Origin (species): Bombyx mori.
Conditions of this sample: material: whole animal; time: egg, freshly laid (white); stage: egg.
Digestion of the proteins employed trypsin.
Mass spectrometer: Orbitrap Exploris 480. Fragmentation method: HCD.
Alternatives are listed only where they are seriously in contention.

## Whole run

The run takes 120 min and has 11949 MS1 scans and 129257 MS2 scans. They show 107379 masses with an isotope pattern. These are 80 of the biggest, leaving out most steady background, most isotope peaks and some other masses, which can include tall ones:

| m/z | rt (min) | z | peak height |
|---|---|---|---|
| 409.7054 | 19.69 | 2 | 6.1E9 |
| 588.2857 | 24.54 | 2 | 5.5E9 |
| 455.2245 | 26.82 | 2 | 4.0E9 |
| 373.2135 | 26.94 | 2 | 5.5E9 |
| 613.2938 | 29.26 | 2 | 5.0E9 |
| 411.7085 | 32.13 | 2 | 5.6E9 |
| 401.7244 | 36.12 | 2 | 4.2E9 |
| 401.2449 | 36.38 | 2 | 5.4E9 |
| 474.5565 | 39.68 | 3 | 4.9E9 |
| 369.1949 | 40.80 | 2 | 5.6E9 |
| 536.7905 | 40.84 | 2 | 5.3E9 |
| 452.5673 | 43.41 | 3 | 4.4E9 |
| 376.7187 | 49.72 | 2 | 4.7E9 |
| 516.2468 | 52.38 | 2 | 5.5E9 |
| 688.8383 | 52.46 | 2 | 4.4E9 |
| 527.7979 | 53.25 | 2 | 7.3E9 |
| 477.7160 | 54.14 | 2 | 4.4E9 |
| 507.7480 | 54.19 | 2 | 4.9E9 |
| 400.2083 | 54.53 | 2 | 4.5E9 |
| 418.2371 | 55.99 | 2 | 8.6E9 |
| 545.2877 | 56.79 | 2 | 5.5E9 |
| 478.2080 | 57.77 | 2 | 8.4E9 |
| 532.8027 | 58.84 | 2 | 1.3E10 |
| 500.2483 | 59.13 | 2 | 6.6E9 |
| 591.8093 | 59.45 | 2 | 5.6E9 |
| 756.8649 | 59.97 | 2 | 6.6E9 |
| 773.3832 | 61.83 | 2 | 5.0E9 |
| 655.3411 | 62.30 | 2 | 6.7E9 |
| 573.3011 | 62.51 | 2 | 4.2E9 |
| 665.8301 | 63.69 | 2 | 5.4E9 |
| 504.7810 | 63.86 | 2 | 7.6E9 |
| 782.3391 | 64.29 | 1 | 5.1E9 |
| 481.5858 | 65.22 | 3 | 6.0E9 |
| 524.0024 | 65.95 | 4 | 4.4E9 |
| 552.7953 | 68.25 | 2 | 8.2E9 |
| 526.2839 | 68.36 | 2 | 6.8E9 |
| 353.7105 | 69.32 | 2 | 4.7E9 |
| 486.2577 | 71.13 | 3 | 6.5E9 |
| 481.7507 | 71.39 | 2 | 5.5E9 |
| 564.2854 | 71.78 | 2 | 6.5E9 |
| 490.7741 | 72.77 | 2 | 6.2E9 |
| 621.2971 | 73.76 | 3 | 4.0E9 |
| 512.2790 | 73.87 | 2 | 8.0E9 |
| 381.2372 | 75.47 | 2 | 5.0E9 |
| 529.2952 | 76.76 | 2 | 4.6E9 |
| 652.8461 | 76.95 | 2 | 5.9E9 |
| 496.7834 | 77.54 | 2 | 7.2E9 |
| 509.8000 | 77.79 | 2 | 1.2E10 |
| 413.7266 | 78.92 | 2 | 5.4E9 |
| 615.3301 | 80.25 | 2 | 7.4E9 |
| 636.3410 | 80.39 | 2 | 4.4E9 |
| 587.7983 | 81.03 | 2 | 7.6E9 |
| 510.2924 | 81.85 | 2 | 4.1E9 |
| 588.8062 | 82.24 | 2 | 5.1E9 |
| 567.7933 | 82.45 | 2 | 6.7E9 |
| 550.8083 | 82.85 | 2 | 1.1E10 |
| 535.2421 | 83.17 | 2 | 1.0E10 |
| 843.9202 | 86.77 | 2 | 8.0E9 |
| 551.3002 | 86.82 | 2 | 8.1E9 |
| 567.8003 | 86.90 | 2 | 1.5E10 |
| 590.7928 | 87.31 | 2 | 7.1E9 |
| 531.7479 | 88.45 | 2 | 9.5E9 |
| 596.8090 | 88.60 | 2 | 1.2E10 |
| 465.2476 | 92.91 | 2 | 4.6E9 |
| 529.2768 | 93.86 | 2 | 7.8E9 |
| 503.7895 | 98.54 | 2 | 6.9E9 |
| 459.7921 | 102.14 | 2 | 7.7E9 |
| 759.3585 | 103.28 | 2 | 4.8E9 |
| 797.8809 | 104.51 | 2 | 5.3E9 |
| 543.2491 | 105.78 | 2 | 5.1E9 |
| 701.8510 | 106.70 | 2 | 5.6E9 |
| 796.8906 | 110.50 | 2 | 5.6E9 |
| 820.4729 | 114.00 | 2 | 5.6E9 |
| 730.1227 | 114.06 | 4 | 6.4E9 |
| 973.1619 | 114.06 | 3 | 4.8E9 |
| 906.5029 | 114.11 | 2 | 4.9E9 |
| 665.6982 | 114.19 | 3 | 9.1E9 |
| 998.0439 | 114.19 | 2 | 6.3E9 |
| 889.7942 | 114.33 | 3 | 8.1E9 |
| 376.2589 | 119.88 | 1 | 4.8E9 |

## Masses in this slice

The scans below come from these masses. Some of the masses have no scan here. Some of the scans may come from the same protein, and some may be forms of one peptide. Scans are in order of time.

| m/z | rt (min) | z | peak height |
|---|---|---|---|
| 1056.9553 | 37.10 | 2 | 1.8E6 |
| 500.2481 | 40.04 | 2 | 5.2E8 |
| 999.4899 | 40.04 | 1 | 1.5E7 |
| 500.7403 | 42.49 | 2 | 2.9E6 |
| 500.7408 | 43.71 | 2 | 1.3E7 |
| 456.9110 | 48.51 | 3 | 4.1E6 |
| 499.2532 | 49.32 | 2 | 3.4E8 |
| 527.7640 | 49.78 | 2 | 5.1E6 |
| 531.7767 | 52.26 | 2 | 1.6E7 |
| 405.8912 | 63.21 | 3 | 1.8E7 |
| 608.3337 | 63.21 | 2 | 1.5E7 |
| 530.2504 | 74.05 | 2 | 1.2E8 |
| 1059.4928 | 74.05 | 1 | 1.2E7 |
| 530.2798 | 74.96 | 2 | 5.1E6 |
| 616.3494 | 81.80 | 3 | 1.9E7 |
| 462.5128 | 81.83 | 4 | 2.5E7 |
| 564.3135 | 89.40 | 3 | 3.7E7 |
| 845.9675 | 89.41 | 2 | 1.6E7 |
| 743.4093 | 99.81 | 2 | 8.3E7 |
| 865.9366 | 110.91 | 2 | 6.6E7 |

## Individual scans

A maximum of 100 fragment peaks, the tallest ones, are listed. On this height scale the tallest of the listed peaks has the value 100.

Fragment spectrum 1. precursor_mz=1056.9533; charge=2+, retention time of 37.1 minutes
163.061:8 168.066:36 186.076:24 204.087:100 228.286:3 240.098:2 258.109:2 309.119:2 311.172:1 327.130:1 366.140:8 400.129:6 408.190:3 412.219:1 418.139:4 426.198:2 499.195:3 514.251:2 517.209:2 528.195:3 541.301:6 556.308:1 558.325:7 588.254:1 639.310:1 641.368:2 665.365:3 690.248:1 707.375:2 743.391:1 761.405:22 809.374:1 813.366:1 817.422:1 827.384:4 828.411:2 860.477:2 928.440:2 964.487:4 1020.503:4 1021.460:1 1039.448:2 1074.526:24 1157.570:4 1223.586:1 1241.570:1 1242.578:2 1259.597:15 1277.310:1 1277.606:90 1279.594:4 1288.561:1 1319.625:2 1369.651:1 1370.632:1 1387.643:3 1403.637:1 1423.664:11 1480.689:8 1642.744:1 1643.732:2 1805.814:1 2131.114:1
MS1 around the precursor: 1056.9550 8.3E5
Potential peptides:
* EQC(cam)VPN(HexNAc2Hex3Fuc1)VTK (90%)
Interpreted peaks:
204.087: oxonium HexNAc
1277.606: Y1
168.066: oxonium HexNAc-2H2O
1074.526: Y0
186.076: oxonium HexNAc-H2O
1423.664: Y1+Fuc
366.140: oxonium HexHexNAc
1480.689: Y2
558.325: y5
400.129: b3-H2O
541.301: y5-NH3
827.384: b7
418.139: b3
528.195: oxonium Hex2HexNAc
499.195: b4-H2O
240.098: b2-H2O
258.109: b2
517.209: b4
1642.744: Y3
809.374: b7-H2O
311.172: int. VPN
639.310: Y1²⁺
412.219: int. PNVT
817.422: y7

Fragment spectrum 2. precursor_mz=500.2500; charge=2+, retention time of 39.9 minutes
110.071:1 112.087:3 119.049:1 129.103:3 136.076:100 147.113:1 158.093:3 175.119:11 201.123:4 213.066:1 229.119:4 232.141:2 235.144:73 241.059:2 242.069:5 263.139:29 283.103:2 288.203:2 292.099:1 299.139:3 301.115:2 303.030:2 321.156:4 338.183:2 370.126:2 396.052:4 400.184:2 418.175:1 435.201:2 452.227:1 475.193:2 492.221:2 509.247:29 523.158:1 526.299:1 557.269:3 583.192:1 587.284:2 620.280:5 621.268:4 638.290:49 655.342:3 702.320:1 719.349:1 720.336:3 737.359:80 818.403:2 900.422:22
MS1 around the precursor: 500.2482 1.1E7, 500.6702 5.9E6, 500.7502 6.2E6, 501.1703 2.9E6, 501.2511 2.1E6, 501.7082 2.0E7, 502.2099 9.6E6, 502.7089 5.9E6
Potential peptides:
* VYVEGNYR (99%)
Interpreted peaks:
136.076: immonium Y
737.359: y6
235.144: a2
638.290: y5
509.247: y4
263.139: b2
900.422: y7
175.119: y1
620.280: y5-H2O
201.123: int. VE-CO
321.156: y2-NH3
621.268: y5-NH3
229.119: int. VE
158.093: y1-NH3
720.336: y6-NH3
112.087: immonium R-NH3
492.221: y4-NH3
338.183: y2
435.201: y3-NH3
283.103: int. EGN-H2O
301.115: int. EGN
400.184: int. VEGN
452.227: y3
719.349: y6-H2O

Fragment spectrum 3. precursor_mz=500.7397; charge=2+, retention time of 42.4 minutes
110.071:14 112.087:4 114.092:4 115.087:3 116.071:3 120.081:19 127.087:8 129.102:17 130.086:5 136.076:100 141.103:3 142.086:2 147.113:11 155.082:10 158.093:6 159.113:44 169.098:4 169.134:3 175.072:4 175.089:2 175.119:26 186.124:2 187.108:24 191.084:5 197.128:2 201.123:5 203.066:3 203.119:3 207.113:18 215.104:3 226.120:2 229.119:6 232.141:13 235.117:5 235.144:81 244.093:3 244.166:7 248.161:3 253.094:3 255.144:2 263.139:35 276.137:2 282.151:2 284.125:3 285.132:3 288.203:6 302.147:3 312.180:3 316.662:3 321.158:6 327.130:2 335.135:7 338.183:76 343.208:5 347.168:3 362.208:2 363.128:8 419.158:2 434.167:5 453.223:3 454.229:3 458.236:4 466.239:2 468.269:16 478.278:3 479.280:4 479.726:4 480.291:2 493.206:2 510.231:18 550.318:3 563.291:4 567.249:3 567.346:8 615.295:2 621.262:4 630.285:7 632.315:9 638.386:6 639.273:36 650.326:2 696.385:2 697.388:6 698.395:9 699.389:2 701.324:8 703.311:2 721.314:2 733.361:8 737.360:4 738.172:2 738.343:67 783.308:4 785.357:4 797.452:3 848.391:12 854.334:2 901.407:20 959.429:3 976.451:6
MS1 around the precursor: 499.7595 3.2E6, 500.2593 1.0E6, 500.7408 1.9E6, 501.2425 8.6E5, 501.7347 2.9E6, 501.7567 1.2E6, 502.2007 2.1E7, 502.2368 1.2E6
Compared with scan 2, the neutral mass is about 0.98 Da heavier. Recurring here: that scan's b2, y1 and y2. Shifted by that mass: that scan's y4 to 510.231, y5 to 639.273, y6 to 738.343, y7 to 901.407.
Potential peptides:
* VYVEGN(deam)YR (99%)
Interpreted peaks:
136.076: immonium Y
235.144: a2
338.183: y2
738.343: y6
639.273: y5
263.139: b2
175.119: y1
901.407: y7
510.231: y4
158.093: y1-NH3
321.158: y2-NH3
229.119: int. VE
201.123: int. VE-CO
112.087: immonium R-NH3
621.262: y5-H2O
721.314: y6-NH3
493.206: y4-NH3
362.208: b3

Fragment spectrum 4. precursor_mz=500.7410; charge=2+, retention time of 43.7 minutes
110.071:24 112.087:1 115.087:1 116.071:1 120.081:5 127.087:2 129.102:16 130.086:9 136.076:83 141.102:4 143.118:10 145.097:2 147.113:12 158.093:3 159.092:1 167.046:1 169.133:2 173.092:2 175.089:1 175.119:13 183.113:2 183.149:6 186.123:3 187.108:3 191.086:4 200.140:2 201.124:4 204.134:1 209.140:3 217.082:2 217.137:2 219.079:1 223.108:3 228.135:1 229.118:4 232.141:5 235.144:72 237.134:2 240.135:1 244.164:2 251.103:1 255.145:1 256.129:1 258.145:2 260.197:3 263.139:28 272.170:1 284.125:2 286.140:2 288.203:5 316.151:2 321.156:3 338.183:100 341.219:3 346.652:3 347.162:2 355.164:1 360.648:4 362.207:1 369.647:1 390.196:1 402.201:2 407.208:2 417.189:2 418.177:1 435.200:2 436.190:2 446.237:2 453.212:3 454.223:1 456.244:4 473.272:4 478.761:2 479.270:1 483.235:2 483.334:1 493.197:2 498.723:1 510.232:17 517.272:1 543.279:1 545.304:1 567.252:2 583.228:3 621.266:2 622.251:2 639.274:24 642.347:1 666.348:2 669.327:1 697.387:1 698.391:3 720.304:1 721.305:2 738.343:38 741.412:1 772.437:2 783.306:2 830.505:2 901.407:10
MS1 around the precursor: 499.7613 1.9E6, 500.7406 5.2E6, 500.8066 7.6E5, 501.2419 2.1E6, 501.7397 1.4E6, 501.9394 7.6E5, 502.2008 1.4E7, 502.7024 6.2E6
The same precursor as scan 3. Recurring here: that scan's b2, b3, y1, y2, y4, y5, y6 and y7.
Potential peptides:
* VYVEGN(deam)YR (99%)
Interpreted peaks:
338.183: y2
136.076: immonium Y
235.144: a2
738.343: y6
263.139: b2
639.274: y5
510.232: y4
175.119: y1
901.407: y7
201.124: int. VE-CO
229.118: int. VE
321.156: y2-NH3
453.212: y3
158.093: y1-NH3
621.266: y5-H2O
435.200: y3-H2O
622.251: y5-NH3
286.140: int. VEG
112.087: immonium R-NH3
362.207: b3

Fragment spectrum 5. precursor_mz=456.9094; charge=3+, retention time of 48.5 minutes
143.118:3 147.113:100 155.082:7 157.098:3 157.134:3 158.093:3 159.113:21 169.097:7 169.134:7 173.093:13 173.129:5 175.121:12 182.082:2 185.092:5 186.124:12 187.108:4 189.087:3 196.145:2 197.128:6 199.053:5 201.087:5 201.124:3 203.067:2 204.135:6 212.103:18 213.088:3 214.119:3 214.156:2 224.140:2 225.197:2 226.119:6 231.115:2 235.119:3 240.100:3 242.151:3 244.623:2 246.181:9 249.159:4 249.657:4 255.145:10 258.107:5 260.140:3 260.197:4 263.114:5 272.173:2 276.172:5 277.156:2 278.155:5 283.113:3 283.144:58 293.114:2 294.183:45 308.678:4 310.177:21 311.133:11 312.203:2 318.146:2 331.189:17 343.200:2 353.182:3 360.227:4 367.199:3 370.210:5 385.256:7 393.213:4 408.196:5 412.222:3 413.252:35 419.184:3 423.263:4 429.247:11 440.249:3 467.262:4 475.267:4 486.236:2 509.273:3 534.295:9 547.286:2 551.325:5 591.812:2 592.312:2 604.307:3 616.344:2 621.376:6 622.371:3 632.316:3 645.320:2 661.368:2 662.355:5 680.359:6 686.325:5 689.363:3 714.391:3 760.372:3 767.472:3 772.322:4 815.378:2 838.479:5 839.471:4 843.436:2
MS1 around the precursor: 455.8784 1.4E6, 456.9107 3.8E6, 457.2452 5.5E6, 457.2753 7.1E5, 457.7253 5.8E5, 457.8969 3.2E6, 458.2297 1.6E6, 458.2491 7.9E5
Potential peptides:
* SVK(cam)GPYEQIYK (70%)
* other (30%)
Interpreted peaks:
147.113: y1
159.113: a2
310.177: y2
429.247: b4
534.295: y4-NH3
169.097: b2-H2O
680.359: y5
551.325: y4
662.355: y5-H2O
187.108: b2
423.263: y3
689.363: b6
412.222: b4-NH3
509.273: b5-NH3
318.146: int. GPY
592.312: y9²⁺ isotope
661.368: a6
591.812: y9²⁺

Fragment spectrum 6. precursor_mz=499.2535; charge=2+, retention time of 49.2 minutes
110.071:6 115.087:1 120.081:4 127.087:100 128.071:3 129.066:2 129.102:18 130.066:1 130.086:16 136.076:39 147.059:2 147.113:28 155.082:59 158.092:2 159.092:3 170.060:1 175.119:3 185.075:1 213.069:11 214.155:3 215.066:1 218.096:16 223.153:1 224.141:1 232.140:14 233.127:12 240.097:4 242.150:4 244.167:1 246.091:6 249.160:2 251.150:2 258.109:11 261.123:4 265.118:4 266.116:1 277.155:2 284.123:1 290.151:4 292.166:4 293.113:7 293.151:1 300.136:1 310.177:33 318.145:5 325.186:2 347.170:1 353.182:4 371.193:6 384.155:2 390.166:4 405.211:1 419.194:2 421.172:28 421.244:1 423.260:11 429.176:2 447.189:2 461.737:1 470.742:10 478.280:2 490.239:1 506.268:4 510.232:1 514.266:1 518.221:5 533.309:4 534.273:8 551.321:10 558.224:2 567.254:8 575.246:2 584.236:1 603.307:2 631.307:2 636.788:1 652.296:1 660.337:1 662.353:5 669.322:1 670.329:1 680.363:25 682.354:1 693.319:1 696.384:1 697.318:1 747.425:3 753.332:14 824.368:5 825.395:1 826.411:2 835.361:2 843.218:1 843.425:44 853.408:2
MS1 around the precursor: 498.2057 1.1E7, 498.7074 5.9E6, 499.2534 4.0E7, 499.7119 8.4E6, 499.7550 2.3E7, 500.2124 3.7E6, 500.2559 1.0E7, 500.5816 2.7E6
Potential peptides:
* GPYEQIYK (99%)
Interpreted peaks:
127.087: a2
155.082: b2
843.425: y6
136.076: immonium Y
310.177: y2
147.113: y1
421.172: int. YEQ
680.363: y5
129.102: y1-H2O
130.086: y1-NH3
233.127: int. PY-CO
258.109: int. EQ
423.260: y3
470.742: y7²⁺
551.321: y4
293.113: int. YE
371.193: int. EQI
318.145: b3
662.353: y5-H2O
265.118: int. YE-CO
261.123: int. PY
390.166: int. PYE
290.151: a3
242.150: int. QI
353.182: int. EQI-H2O
292.166: y2-H2O
240.097: int. EQ-H2O
533.309: y4-H2O
214.155: int. QI-CO
447.189: b4
575.246: b5
249.160: int. IY-CO
429.176: b4-H2O
631.307: int. PYEQI
419.194: a4
558.224: b5-NH3
277.155: int. IY
405.211: int. QIY
293.151: y2-NH3
300.136: b3-H2O
461.737: y7-H2O²⁺

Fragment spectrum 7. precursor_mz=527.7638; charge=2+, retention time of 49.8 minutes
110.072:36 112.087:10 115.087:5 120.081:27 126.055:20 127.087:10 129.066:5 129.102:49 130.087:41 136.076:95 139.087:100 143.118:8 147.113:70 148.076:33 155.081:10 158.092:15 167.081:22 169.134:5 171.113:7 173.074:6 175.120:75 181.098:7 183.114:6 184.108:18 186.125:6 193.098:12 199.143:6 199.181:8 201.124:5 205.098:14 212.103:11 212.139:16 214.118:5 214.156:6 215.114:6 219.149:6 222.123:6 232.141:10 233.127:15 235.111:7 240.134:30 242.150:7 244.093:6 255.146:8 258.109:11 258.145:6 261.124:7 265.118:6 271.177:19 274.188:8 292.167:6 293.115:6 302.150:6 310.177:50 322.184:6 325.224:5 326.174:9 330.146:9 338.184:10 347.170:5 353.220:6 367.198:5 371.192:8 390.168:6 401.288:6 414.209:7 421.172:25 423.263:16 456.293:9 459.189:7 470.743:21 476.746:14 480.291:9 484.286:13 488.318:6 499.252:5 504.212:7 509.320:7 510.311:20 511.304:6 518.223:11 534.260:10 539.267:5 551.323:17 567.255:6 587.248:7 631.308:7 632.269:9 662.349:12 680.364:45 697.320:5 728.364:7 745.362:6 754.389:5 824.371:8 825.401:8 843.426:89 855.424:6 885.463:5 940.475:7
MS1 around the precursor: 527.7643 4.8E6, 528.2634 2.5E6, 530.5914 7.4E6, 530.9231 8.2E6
Against scan 6, this peptide measures about 57.02 Da heavier. The peaks in common include scan 6's y1, y2, y3, y4, y5, y6 and y7²⁺. Shifted by that mass: scan 6's b2 to 212.103, b4 to 504.212, b5 to 632.269.
Potential peptides:
* (cam)-GPYEQIYK (90%)
Interpreted peaks:
136.076: immonium Y
843.426: y6
147.113: y1
310.177: y2
129.102: y1-H2O
680.364: y5
130.087: y1-NH3
421.172: int. YEQ
470.743: y7²⁺
184.108: a2
551.323: y4
423.263: y3
662.349: y5-H2O
518.223: int. PYEQ
212.103: b2
534.260: int. YEQI
632.269: b5
825.401: y6-H2O
371.192: int. EQI
940.475: y7
504.212: b4
631.308: int. PYEQI
390.168: int. PYE
292.167: y2-H2O
745.362: b6
347.170: a3

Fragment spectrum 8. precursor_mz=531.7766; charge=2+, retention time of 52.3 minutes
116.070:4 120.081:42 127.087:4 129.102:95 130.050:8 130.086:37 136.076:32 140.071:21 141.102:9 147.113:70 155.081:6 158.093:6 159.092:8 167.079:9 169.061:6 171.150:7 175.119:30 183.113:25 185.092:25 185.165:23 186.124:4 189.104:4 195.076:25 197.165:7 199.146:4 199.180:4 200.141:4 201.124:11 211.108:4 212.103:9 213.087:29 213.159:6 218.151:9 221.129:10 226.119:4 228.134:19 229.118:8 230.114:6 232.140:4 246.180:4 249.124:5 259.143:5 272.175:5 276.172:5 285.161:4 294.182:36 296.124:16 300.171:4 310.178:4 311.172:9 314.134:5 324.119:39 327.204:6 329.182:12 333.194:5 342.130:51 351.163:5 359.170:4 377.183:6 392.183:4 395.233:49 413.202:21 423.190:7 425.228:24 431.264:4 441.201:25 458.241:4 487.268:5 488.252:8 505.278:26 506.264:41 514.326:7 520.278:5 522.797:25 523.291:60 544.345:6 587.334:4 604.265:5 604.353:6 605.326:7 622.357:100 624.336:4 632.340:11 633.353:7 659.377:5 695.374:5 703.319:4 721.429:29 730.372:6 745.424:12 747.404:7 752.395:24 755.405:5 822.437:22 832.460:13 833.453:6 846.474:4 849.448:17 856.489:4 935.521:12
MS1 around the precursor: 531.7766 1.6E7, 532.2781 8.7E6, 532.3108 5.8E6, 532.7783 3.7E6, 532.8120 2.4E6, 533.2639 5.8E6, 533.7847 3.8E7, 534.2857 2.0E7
Potential peptides:
* ET(-h2o)EVVQTFK (55%)
* E(-h2o)TEVVQTFK (30%)
* ETE(-h2o)VVQTFK (5%)
Interpreted peaks (first sequence):
622.357: y5
129.102: y1-H2O
147.113: y1
523.291: y4
342.130: b3
395.233: y3
120.081: immonium F
506.264: y4-NH3
324.119: b3-H2O
130.086: y1-NH3
294.182: y2
721.429: y6
213.087: b2
505.278: y4-H2O
441.201: b4
195.076: b2-H2O
185.092: a2
413.202: a4
228.134: int. VQ
832.460: y7-H2O
329.182: int. VQT
201.124: int. EV-CO
221.129: int. TF-CO
311.172: int. VQT-H2O
212.103: int. QT-H2O
229.118: int. EV
171.150: int. VV-CO
423.190: b4-H2O
605.326: y5-NH3
230.114: int. QT
377.183: int. QTF
327.204: int. VVQ
276.172: y2-H2O
314.134: a3
249.124: int. TF
359.170: int. QTF-H2O
211.108: int. EV-H2O
200.141: int. VQ-CO
199.146: int. VV

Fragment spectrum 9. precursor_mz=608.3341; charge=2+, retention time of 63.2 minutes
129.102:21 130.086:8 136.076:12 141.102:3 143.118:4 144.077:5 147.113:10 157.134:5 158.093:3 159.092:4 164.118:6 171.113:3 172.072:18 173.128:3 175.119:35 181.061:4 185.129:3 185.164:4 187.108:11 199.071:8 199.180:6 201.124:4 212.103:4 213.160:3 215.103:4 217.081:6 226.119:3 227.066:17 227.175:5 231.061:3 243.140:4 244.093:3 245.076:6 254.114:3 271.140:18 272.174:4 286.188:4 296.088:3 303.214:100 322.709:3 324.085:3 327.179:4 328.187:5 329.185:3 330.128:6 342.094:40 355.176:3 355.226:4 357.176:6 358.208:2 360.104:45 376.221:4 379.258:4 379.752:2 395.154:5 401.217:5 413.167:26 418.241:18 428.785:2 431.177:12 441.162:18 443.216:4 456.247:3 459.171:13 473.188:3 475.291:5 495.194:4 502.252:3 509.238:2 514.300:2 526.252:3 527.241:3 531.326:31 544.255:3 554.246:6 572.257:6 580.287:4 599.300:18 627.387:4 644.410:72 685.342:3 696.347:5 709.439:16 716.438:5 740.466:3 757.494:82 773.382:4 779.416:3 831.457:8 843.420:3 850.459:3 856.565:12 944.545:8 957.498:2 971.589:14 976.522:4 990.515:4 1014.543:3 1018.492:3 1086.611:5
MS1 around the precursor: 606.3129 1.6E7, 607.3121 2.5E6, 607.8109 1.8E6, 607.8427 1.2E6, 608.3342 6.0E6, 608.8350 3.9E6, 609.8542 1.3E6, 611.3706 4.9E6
Potential peptides:
* EDDVLLIDKR (99%)
Interpreted peaks:
303.214: y2
757.494: y6
644.410: y5
360.104: b3
342.094: b3-H2O
175.119: y1
531.326: y4
418.241: y3
441.162: b4-H2O
227.066: b2-H2O
971.589: y8
459.171: b4
856.565: y7
431.177: a4
187.108: int. DV-CO
199.180: int. LL-CO
554.246: b5-H2O
217.081: a2
572.257: b5
245.076: b2
330.128: int. DDV
1086.611: y9
227.175: int. LL
328.187: int. DVL
401.217: y3-NH3
215.103: int. DV
185.164: int. VL-CO
627.387: y5-NH3
286.188: y2-NH3
443.216: int. DDVL
158.093: y1-NH3
213.160: int. VL
740.466: y6-NH3
685.342: b6
231.061: int. DD
322.709: y5²⁺
428.785: y7²⁺
514.300: y4-NH3

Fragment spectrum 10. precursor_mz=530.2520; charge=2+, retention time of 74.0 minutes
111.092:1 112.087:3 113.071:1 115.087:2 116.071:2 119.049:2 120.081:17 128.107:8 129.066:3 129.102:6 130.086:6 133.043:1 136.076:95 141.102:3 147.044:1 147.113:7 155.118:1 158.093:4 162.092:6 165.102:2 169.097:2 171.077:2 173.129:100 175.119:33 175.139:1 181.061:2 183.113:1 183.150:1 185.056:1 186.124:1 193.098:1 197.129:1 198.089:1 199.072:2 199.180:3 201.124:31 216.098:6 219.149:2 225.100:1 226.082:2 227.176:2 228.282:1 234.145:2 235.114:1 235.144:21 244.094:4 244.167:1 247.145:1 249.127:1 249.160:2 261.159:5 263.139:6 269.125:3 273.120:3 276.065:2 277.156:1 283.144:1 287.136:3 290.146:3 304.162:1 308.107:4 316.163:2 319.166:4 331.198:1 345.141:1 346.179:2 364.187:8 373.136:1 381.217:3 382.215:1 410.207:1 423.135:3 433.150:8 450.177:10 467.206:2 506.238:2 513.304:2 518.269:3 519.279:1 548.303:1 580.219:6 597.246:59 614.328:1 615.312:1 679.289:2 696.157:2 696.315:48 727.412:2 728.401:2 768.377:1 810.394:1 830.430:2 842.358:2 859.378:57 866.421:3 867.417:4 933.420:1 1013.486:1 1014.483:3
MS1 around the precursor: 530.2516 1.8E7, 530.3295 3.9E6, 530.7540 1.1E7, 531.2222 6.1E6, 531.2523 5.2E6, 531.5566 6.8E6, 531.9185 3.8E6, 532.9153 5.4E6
Potential peptides:
* SLYVFC(cam)DR (99%)
Interpreted peaks:
173.129: a2
136.076: immonium Y
597.246: y4
859.378: y6
696.315: y5
175.119: y1
201.124: b2
235.144: int. YV-CO
120.081: immonium F
450.177: y3
433.150: y3-NH3
364.187: b3
263.139: int. YV
580.219: y4-NH3
308.107: int. FC(cam)
158.093: y1-NH3
112.087: immonium R-NH3
290.146: y2
423.135: int. FC(cam)D
273.120: y2-NH3
249.160: int. LY-CO
276.065: int. C(cam)D
842.358: y6-NH3
346.179: b3-H2O
219.149: int. VF-CO
679.289: y5-NH3
133.043: immonium C(cam)
183.113: b2-H2O
277.156: int. LY
410.207: int. YVF
247.145: int. VF

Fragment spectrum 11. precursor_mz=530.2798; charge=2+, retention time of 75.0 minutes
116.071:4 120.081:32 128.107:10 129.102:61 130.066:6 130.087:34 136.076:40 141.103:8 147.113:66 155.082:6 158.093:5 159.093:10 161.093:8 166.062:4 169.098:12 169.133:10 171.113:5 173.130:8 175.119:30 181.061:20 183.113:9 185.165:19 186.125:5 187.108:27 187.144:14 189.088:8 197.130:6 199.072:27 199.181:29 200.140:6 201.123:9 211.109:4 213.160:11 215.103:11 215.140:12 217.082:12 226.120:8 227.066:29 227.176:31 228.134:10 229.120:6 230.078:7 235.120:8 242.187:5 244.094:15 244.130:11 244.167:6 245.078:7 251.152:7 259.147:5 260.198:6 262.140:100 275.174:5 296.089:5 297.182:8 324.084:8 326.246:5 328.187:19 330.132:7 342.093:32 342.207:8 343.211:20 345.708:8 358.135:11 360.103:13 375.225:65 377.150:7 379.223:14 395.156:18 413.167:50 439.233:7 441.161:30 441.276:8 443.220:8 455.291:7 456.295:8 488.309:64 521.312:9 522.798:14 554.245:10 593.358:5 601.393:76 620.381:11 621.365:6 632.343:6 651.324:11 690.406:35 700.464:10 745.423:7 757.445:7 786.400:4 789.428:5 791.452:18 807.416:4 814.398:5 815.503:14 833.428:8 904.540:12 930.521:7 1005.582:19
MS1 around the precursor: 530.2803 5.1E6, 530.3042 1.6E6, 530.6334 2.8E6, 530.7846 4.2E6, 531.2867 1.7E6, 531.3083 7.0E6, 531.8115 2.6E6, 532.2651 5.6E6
Relative to scan 9, this peptide measures about 156.11 Da lighter. Recurring here: that scan's b2 and b3. Moved by the same mass: scan 9's y3 to 262.140 (y2 here), y4 to 375.225 (y3 here), y5 to 488.309 (y4 here), y6 to 601.393 (y5 here), y7 to 700.464 (y6 here).
Potential peptides:
* EDDVLLIDK (99%)
Interpreted peaks:
262.140: y2
601.393: y5
147.113: y1
375.225: y3
488.309: y4
129.102: y1-H2O
130.087: y1-NH3
342.093: b3-H2O
441.161: b4-H2O
227.066: b2-H2O
328.187: int. DVL
360.103: b3
217.082: a2
244.130: y2-H2O
700.464: y6
554.245: b5-H2O
330.132: int. DDV
930.521: y8
245.078: b2
455.291: int. LLID
326.246: int. VLL

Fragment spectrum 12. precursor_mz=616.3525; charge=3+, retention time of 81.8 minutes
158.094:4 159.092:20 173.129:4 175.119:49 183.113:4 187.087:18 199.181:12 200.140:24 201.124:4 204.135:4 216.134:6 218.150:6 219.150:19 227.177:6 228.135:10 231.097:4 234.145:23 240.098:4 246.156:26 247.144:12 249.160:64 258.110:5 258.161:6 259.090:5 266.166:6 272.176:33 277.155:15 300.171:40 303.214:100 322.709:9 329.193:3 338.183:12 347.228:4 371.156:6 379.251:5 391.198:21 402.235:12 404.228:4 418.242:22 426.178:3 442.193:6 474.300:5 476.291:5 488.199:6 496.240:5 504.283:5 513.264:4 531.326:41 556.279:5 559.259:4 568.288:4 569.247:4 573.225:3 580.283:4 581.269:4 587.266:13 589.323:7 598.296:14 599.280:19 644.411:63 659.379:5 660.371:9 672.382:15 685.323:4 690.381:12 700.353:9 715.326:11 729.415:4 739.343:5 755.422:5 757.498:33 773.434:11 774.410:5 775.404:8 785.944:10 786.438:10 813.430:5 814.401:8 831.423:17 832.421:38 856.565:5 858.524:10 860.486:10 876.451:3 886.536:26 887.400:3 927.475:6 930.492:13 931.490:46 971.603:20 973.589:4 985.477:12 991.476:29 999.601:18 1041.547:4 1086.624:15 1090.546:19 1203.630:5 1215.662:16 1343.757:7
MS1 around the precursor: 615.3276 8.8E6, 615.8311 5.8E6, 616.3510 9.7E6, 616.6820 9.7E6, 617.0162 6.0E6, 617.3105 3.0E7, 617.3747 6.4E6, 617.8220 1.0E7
Against scan 9, this peptide measures about 631.38 Da heavier. Shared peaks include that scan's y2, y3, y4, y5, y5²⁺, y6, y7 and y9. Shifted by that mass: that scan's b2 to 876.451 (b7 here), b3 to 991.476 (b8 here), b4 to 1090.546 (b9 here), b5 to 1203.630 (b10 here).
Potential peptides:
* YINIKEDDVLLIDKR (90%)
Interpreted peaks:
303.214: y2
249.160: a2
644.411: y5
175.119: y1
531.326: y4
757.498: y6
991.476: b8
200.140: int. IN-CO
418.242: y3
391.198: b3
1090.546: b9
1215.662: y10
1086.624: y9
672.382: y11²⁺
277.155: b2
199.181: int. LL-CO
228.135: int. IN
785.944: y13²⁺
322.709: y5²⁺
1343.757: y11
488.199: int. KEDD
266.166: y4²⁺
227.177: int. LL
1203.630: b10
504.283: b4
856.565: y7
379.251: y6²⁺
476.291: a4
496.240: b8²⁺
158.094: y1-NH3
876.451: b7

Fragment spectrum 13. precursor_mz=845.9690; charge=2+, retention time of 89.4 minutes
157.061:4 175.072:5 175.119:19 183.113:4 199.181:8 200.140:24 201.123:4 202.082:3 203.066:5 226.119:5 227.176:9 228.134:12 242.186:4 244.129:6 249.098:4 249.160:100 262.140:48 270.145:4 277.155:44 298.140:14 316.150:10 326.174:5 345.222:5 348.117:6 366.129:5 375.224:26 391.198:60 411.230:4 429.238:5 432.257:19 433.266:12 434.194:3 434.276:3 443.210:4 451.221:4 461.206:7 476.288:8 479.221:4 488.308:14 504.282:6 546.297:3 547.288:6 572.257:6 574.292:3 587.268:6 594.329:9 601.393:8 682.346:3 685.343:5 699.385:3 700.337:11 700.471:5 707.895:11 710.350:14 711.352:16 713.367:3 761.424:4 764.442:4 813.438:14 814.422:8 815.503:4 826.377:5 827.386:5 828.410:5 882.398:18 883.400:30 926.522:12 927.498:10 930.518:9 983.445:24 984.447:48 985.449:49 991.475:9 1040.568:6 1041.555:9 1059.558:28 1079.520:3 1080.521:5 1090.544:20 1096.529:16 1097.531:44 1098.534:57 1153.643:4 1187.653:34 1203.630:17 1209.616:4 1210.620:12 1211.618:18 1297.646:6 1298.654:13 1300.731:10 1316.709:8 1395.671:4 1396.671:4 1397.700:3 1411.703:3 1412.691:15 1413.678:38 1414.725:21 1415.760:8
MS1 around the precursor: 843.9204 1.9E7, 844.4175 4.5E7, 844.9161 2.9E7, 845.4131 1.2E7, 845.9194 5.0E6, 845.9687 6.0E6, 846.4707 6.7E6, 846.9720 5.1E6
Against scan 12, this peptide measures about 156.11 Da lighter. The peaks in common include that scan's b2, b3, b4, b8, b9 and b10. Moved by the same mass: that scan's y5 to 488.308 (y4 here), y6 to 601.393 (y5 here), y9 to 930.518 (y8 here), y10 to 1059.558 (y9 here), y11 to 1187.653 (y10 here).
Potential peptides:
* YINIKEDDVLLIDK (99%)
Interpreted peaks:
249.160: a2
391.198: b3
262.140: y2
277.155: b2
1187.653: y10
1059.558: y9
375.224: y3
1090.544: b9
1203.630: b10
488.308: y4
707.895: y12²⁺
1300.731: y11
991.475: b8
594.329: y10²⁺
930.518: y8
1041.555: y9-H2O
476.288: a4
1316.709: b11
601.393: y5
504.282: b4
244.129: y2-H2O
764.442: y13²⁺
761.424: b6
699.385: y12-NH3²⁺

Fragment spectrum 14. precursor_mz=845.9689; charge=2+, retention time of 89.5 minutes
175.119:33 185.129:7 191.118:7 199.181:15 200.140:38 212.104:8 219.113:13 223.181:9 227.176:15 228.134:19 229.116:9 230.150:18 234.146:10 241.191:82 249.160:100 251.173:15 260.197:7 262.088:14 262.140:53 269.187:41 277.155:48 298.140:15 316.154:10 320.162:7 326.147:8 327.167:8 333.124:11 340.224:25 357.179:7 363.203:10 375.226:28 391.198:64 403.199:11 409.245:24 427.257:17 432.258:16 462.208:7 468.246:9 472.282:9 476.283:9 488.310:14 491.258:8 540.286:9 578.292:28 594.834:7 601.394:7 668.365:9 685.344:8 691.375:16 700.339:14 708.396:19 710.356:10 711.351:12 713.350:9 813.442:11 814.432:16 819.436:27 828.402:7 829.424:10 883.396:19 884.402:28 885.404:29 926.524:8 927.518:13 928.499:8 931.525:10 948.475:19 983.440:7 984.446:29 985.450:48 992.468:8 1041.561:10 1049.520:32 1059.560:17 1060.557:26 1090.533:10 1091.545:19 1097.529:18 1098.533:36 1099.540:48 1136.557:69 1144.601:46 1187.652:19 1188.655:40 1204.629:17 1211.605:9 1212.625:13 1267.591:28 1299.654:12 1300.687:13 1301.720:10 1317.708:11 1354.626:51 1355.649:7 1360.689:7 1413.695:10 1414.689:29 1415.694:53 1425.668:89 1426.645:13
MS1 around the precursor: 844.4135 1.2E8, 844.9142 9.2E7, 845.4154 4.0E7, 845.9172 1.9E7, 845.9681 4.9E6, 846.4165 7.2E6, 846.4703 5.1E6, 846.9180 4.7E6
Same precursor as scan 13 and at about the same time. Recurring here: that scan's b3, b9, y2, y3, y4, y5, y9 and y10.
Potential peptides:
* YINIKEDDVLLIDK (99%)
Interpreted peaks:
249.160: a2
391.198: b3
262.140: y2
277.155: b2
375.226: y3
1187.652: y10
1059.560: y9
488.310: y4
1090.533: b9
363.203: a3
601.394: y5

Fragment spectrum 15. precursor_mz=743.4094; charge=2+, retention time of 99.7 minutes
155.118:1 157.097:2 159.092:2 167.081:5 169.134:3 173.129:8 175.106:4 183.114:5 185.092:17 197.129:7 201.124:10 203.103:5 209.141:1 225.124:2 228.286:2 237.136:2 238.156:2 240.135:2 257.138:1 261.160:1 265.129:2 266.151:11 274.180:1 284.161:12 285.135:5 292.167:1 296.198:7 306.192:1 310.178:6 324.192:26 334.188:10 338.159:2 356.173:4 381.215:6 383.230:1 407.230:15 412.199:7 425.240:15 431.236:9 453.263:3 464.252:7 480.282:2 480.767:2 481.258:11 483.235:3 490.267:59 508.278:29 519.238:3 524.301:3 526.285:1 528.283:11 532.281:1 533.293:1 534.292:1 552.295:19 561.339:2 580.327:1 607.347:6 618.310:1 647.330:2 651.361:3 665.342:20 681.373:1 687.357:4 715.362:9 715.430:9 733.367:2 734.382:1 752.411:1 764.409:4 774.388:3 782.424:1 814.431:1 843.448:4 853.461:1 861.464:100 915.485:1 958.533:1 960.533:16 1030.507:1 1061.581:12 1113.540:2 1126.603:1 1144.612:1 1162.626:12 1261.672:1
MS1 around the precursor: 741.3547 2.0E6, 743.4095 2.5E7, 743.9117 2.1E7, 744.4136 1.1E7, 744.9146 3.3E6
Potential peptides:
* (pyro)-QIVTTVPVHFAYK (99%)
Interpreted peaks:
861.464: y7
508.278: b5-H2O
324.192: b3
665.342: y5
552.295: int. PVHFA
185.092: int. TT-H2O
960.533: y8
425.240: b4
407.230: b4-H2O
1061.581: y9
1162.626: y10
528.283: y4
481.258: int. PVHF
201.124: int. VT
334.188: int. PVH
715.362: int. PVHFAY
431.236: y7²⁺
173.129: int. VT-CO
296.198: a3
197.129: a2
607.347: b6-H2O
381.215: y3
310.178: y2
285.135: int. HF
203.103: int. TT
183.114: int. VT-H2O
764.409: y6
356.173: int. HFA
519.238: int. HFAY
225.124: b2
480.767: y8²⁺
237.136: int. VH
209.141: int. VH-CO
257.138: int. HF-CO
526.285: b5
958.533: b9
1144.612: y10-H2O
292.167: y2-H2O

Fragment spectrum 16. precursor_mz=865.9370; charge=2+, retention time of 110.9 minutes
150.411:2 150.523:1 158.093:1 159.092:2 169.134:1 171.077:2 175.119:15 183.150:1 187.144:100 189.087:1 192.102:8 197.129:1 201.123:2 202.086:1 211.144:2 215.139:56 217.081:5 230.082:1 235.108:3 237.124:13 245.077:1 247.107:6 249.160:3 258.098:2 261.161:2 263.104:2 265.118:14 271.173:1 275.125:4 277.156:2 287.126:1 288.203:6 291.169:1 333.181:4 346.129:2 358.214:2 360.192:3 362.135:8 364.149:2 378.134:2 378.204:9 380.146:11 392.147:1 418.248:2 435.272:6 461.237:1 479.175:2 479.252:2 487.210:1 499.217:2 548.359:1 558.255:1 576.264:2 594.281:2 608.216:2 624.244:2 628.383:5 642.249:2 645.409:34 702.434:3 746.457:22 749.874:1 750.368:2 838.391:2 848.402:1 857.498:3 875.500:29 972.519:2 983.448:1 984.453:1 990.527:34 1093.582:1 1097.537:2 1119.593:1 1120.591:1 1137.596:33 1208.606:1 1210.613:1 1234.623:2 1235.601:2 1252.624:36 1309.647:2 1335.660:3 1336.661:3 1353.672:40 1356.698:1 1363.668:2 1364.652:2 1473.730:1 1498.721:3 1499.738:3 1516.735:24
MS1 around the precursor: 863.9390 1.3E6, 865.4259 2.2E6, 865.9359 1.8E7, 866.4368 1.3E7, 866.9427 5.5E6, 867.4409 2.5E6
Potential peptides:
* TLYTDFDETPLFLR (99%)
Interpreted peaks:
187.144: a2
215.139: b2
1353.672: y11
1252.624: y10
990.527: y8
645.409: y5
1137.596: y9
875.500: y7
1516.735: y12
746.457: y6
175.119: y1
265.118: int. YT
237.124: int. YT-CO
380.146: int. YTD
378.204: b3
362.135: int. YTD-H2O
288.203: y2
435.272: y3
247.107: int. YT-H2O
217.081: int. TD
628.383: y5-NH3
235.108: int. DF-CO
249.160: int. LY-CO
360.192: b3-H2O
1336.661: y11-H2O isotope
1498.721: y12-H2O
1335.660: y11-H2O
479.252: b4
479.175: int. TDFD
576.264: b5-H2O
277.156: int. LY
364.149: int. TDF
972.519: y8-H2O
263.104: int. DF
1235.601: y10-NH3
358.214: int. PLF
418.248: y3-NH3
1234.623: y10-H2O
211.144: int. PL
261.161: int. LF
594.281: b5
461.237: b4-H2O
245.077: int. DE
548.359: y4
1120.591: y9-H2O isotope
197.129: b2-H2O
158.093: y1-NH3
392.147: int. FDE
1119.593: y9-H2O
189.087: int. TD-CO
183.150: int. PL-CO

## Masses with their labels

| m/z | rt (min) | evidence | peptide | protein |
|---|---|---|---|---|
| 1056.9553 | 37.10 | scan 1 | EQC(cam)VPN(HexNAc2Hex3Fuc1)VTK | Serine protease nudel (A0A8R2C6P3) |
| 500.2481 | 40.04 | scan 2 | VYVEGNYR | Serine protease nudel (A0A8R2C6P3) |
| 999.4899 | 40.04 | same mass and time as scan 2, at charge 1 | VYVEGNYR | Serine protease nudel (A0A8R2C6P3) |
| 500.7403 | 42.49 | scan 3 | VYVEGN(deam)YR | Serine protease nudel (A0A8R2C6P3) |
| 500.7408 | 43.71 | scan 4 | VYVEGN(deam)YR | Serine protease nudel (A0A8R2C6P3) |
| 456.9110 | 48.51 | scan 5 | SVK(cam)GPYEQIYK (uncertain) | Serine protease nudel (A0A8R2C6P3), if the peptide is right |
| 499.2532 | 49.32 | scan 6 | GPYEQIYK | Serine protease nudel (A0A8R2C6P3) |
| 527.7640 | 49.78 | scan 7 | (cam)-GPYEQIYK | Serine protease nudel (A0A8R2C6P3) |
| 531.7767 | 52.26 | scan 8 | ET(-h2o)EVVQTFK (site uncertain) | Serine protease nudel (A0A8R2C6P3) |
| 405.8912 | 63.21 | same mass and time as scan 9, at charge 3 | EDDVLLIDKR | Serine protease nudel (A0A8R2C6P3) |
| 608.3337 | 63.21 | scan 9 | EDDVLLIDKR | Serine protease nudel (A0A8R2C6P3) |
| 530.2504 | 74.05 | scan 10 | SLYVFC(cam)DR | Serine protease nudel (A0A8R2C6P3) |
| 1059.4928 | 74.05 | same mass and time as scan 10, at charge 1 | SLYVFC(cam)DR | Serine protease nudel (A0A8R2C6P3) |
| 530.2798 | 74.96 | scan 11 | EDDVLLIDK | Serine protease nudel (A0A8R2C6P3) |
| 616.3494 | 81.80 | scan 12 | YINIKEDDVLLIDKR | Serine protease nudel (A0A8R2C6P3) |
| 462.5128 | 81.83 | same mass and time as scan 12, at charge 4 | YINIKEDDVLLIDKR | Serine protease nudel (A0A8R2C6P3) |
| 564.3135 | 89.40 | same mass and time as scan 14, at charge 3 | YINIKEDDVLLIDK | Serine protease nudel (A0A8R2C6P3) |
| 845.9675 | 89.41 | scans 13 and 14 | YINIKEDDVLLIDK | Serine protease nudel (A0A8R2C6P3) |
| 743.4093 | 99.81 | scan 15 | (pyro)-QIVTTVPVHFAYK | Serine protease nudel (A0A8R2C6P3) |
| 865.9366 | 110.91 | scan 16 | TLYTDFDETPLFLR | Serine protease nudel (A0A8R2C6P3) |

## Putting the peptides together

- Scans 1, 2, 3, 4, 6, 7, 8, 9, 10, 11, 12, 13, 14, 15 and 16: 11 peptides of Serine protease nudel (692672, A0A8R2C6P3). These scans cover residues 1427-1441, 1445-1457, 1479-1487, 1491-1521, 1528-1535 and 1577-1584 of its 2014 residues. Scan 5 may belong here too.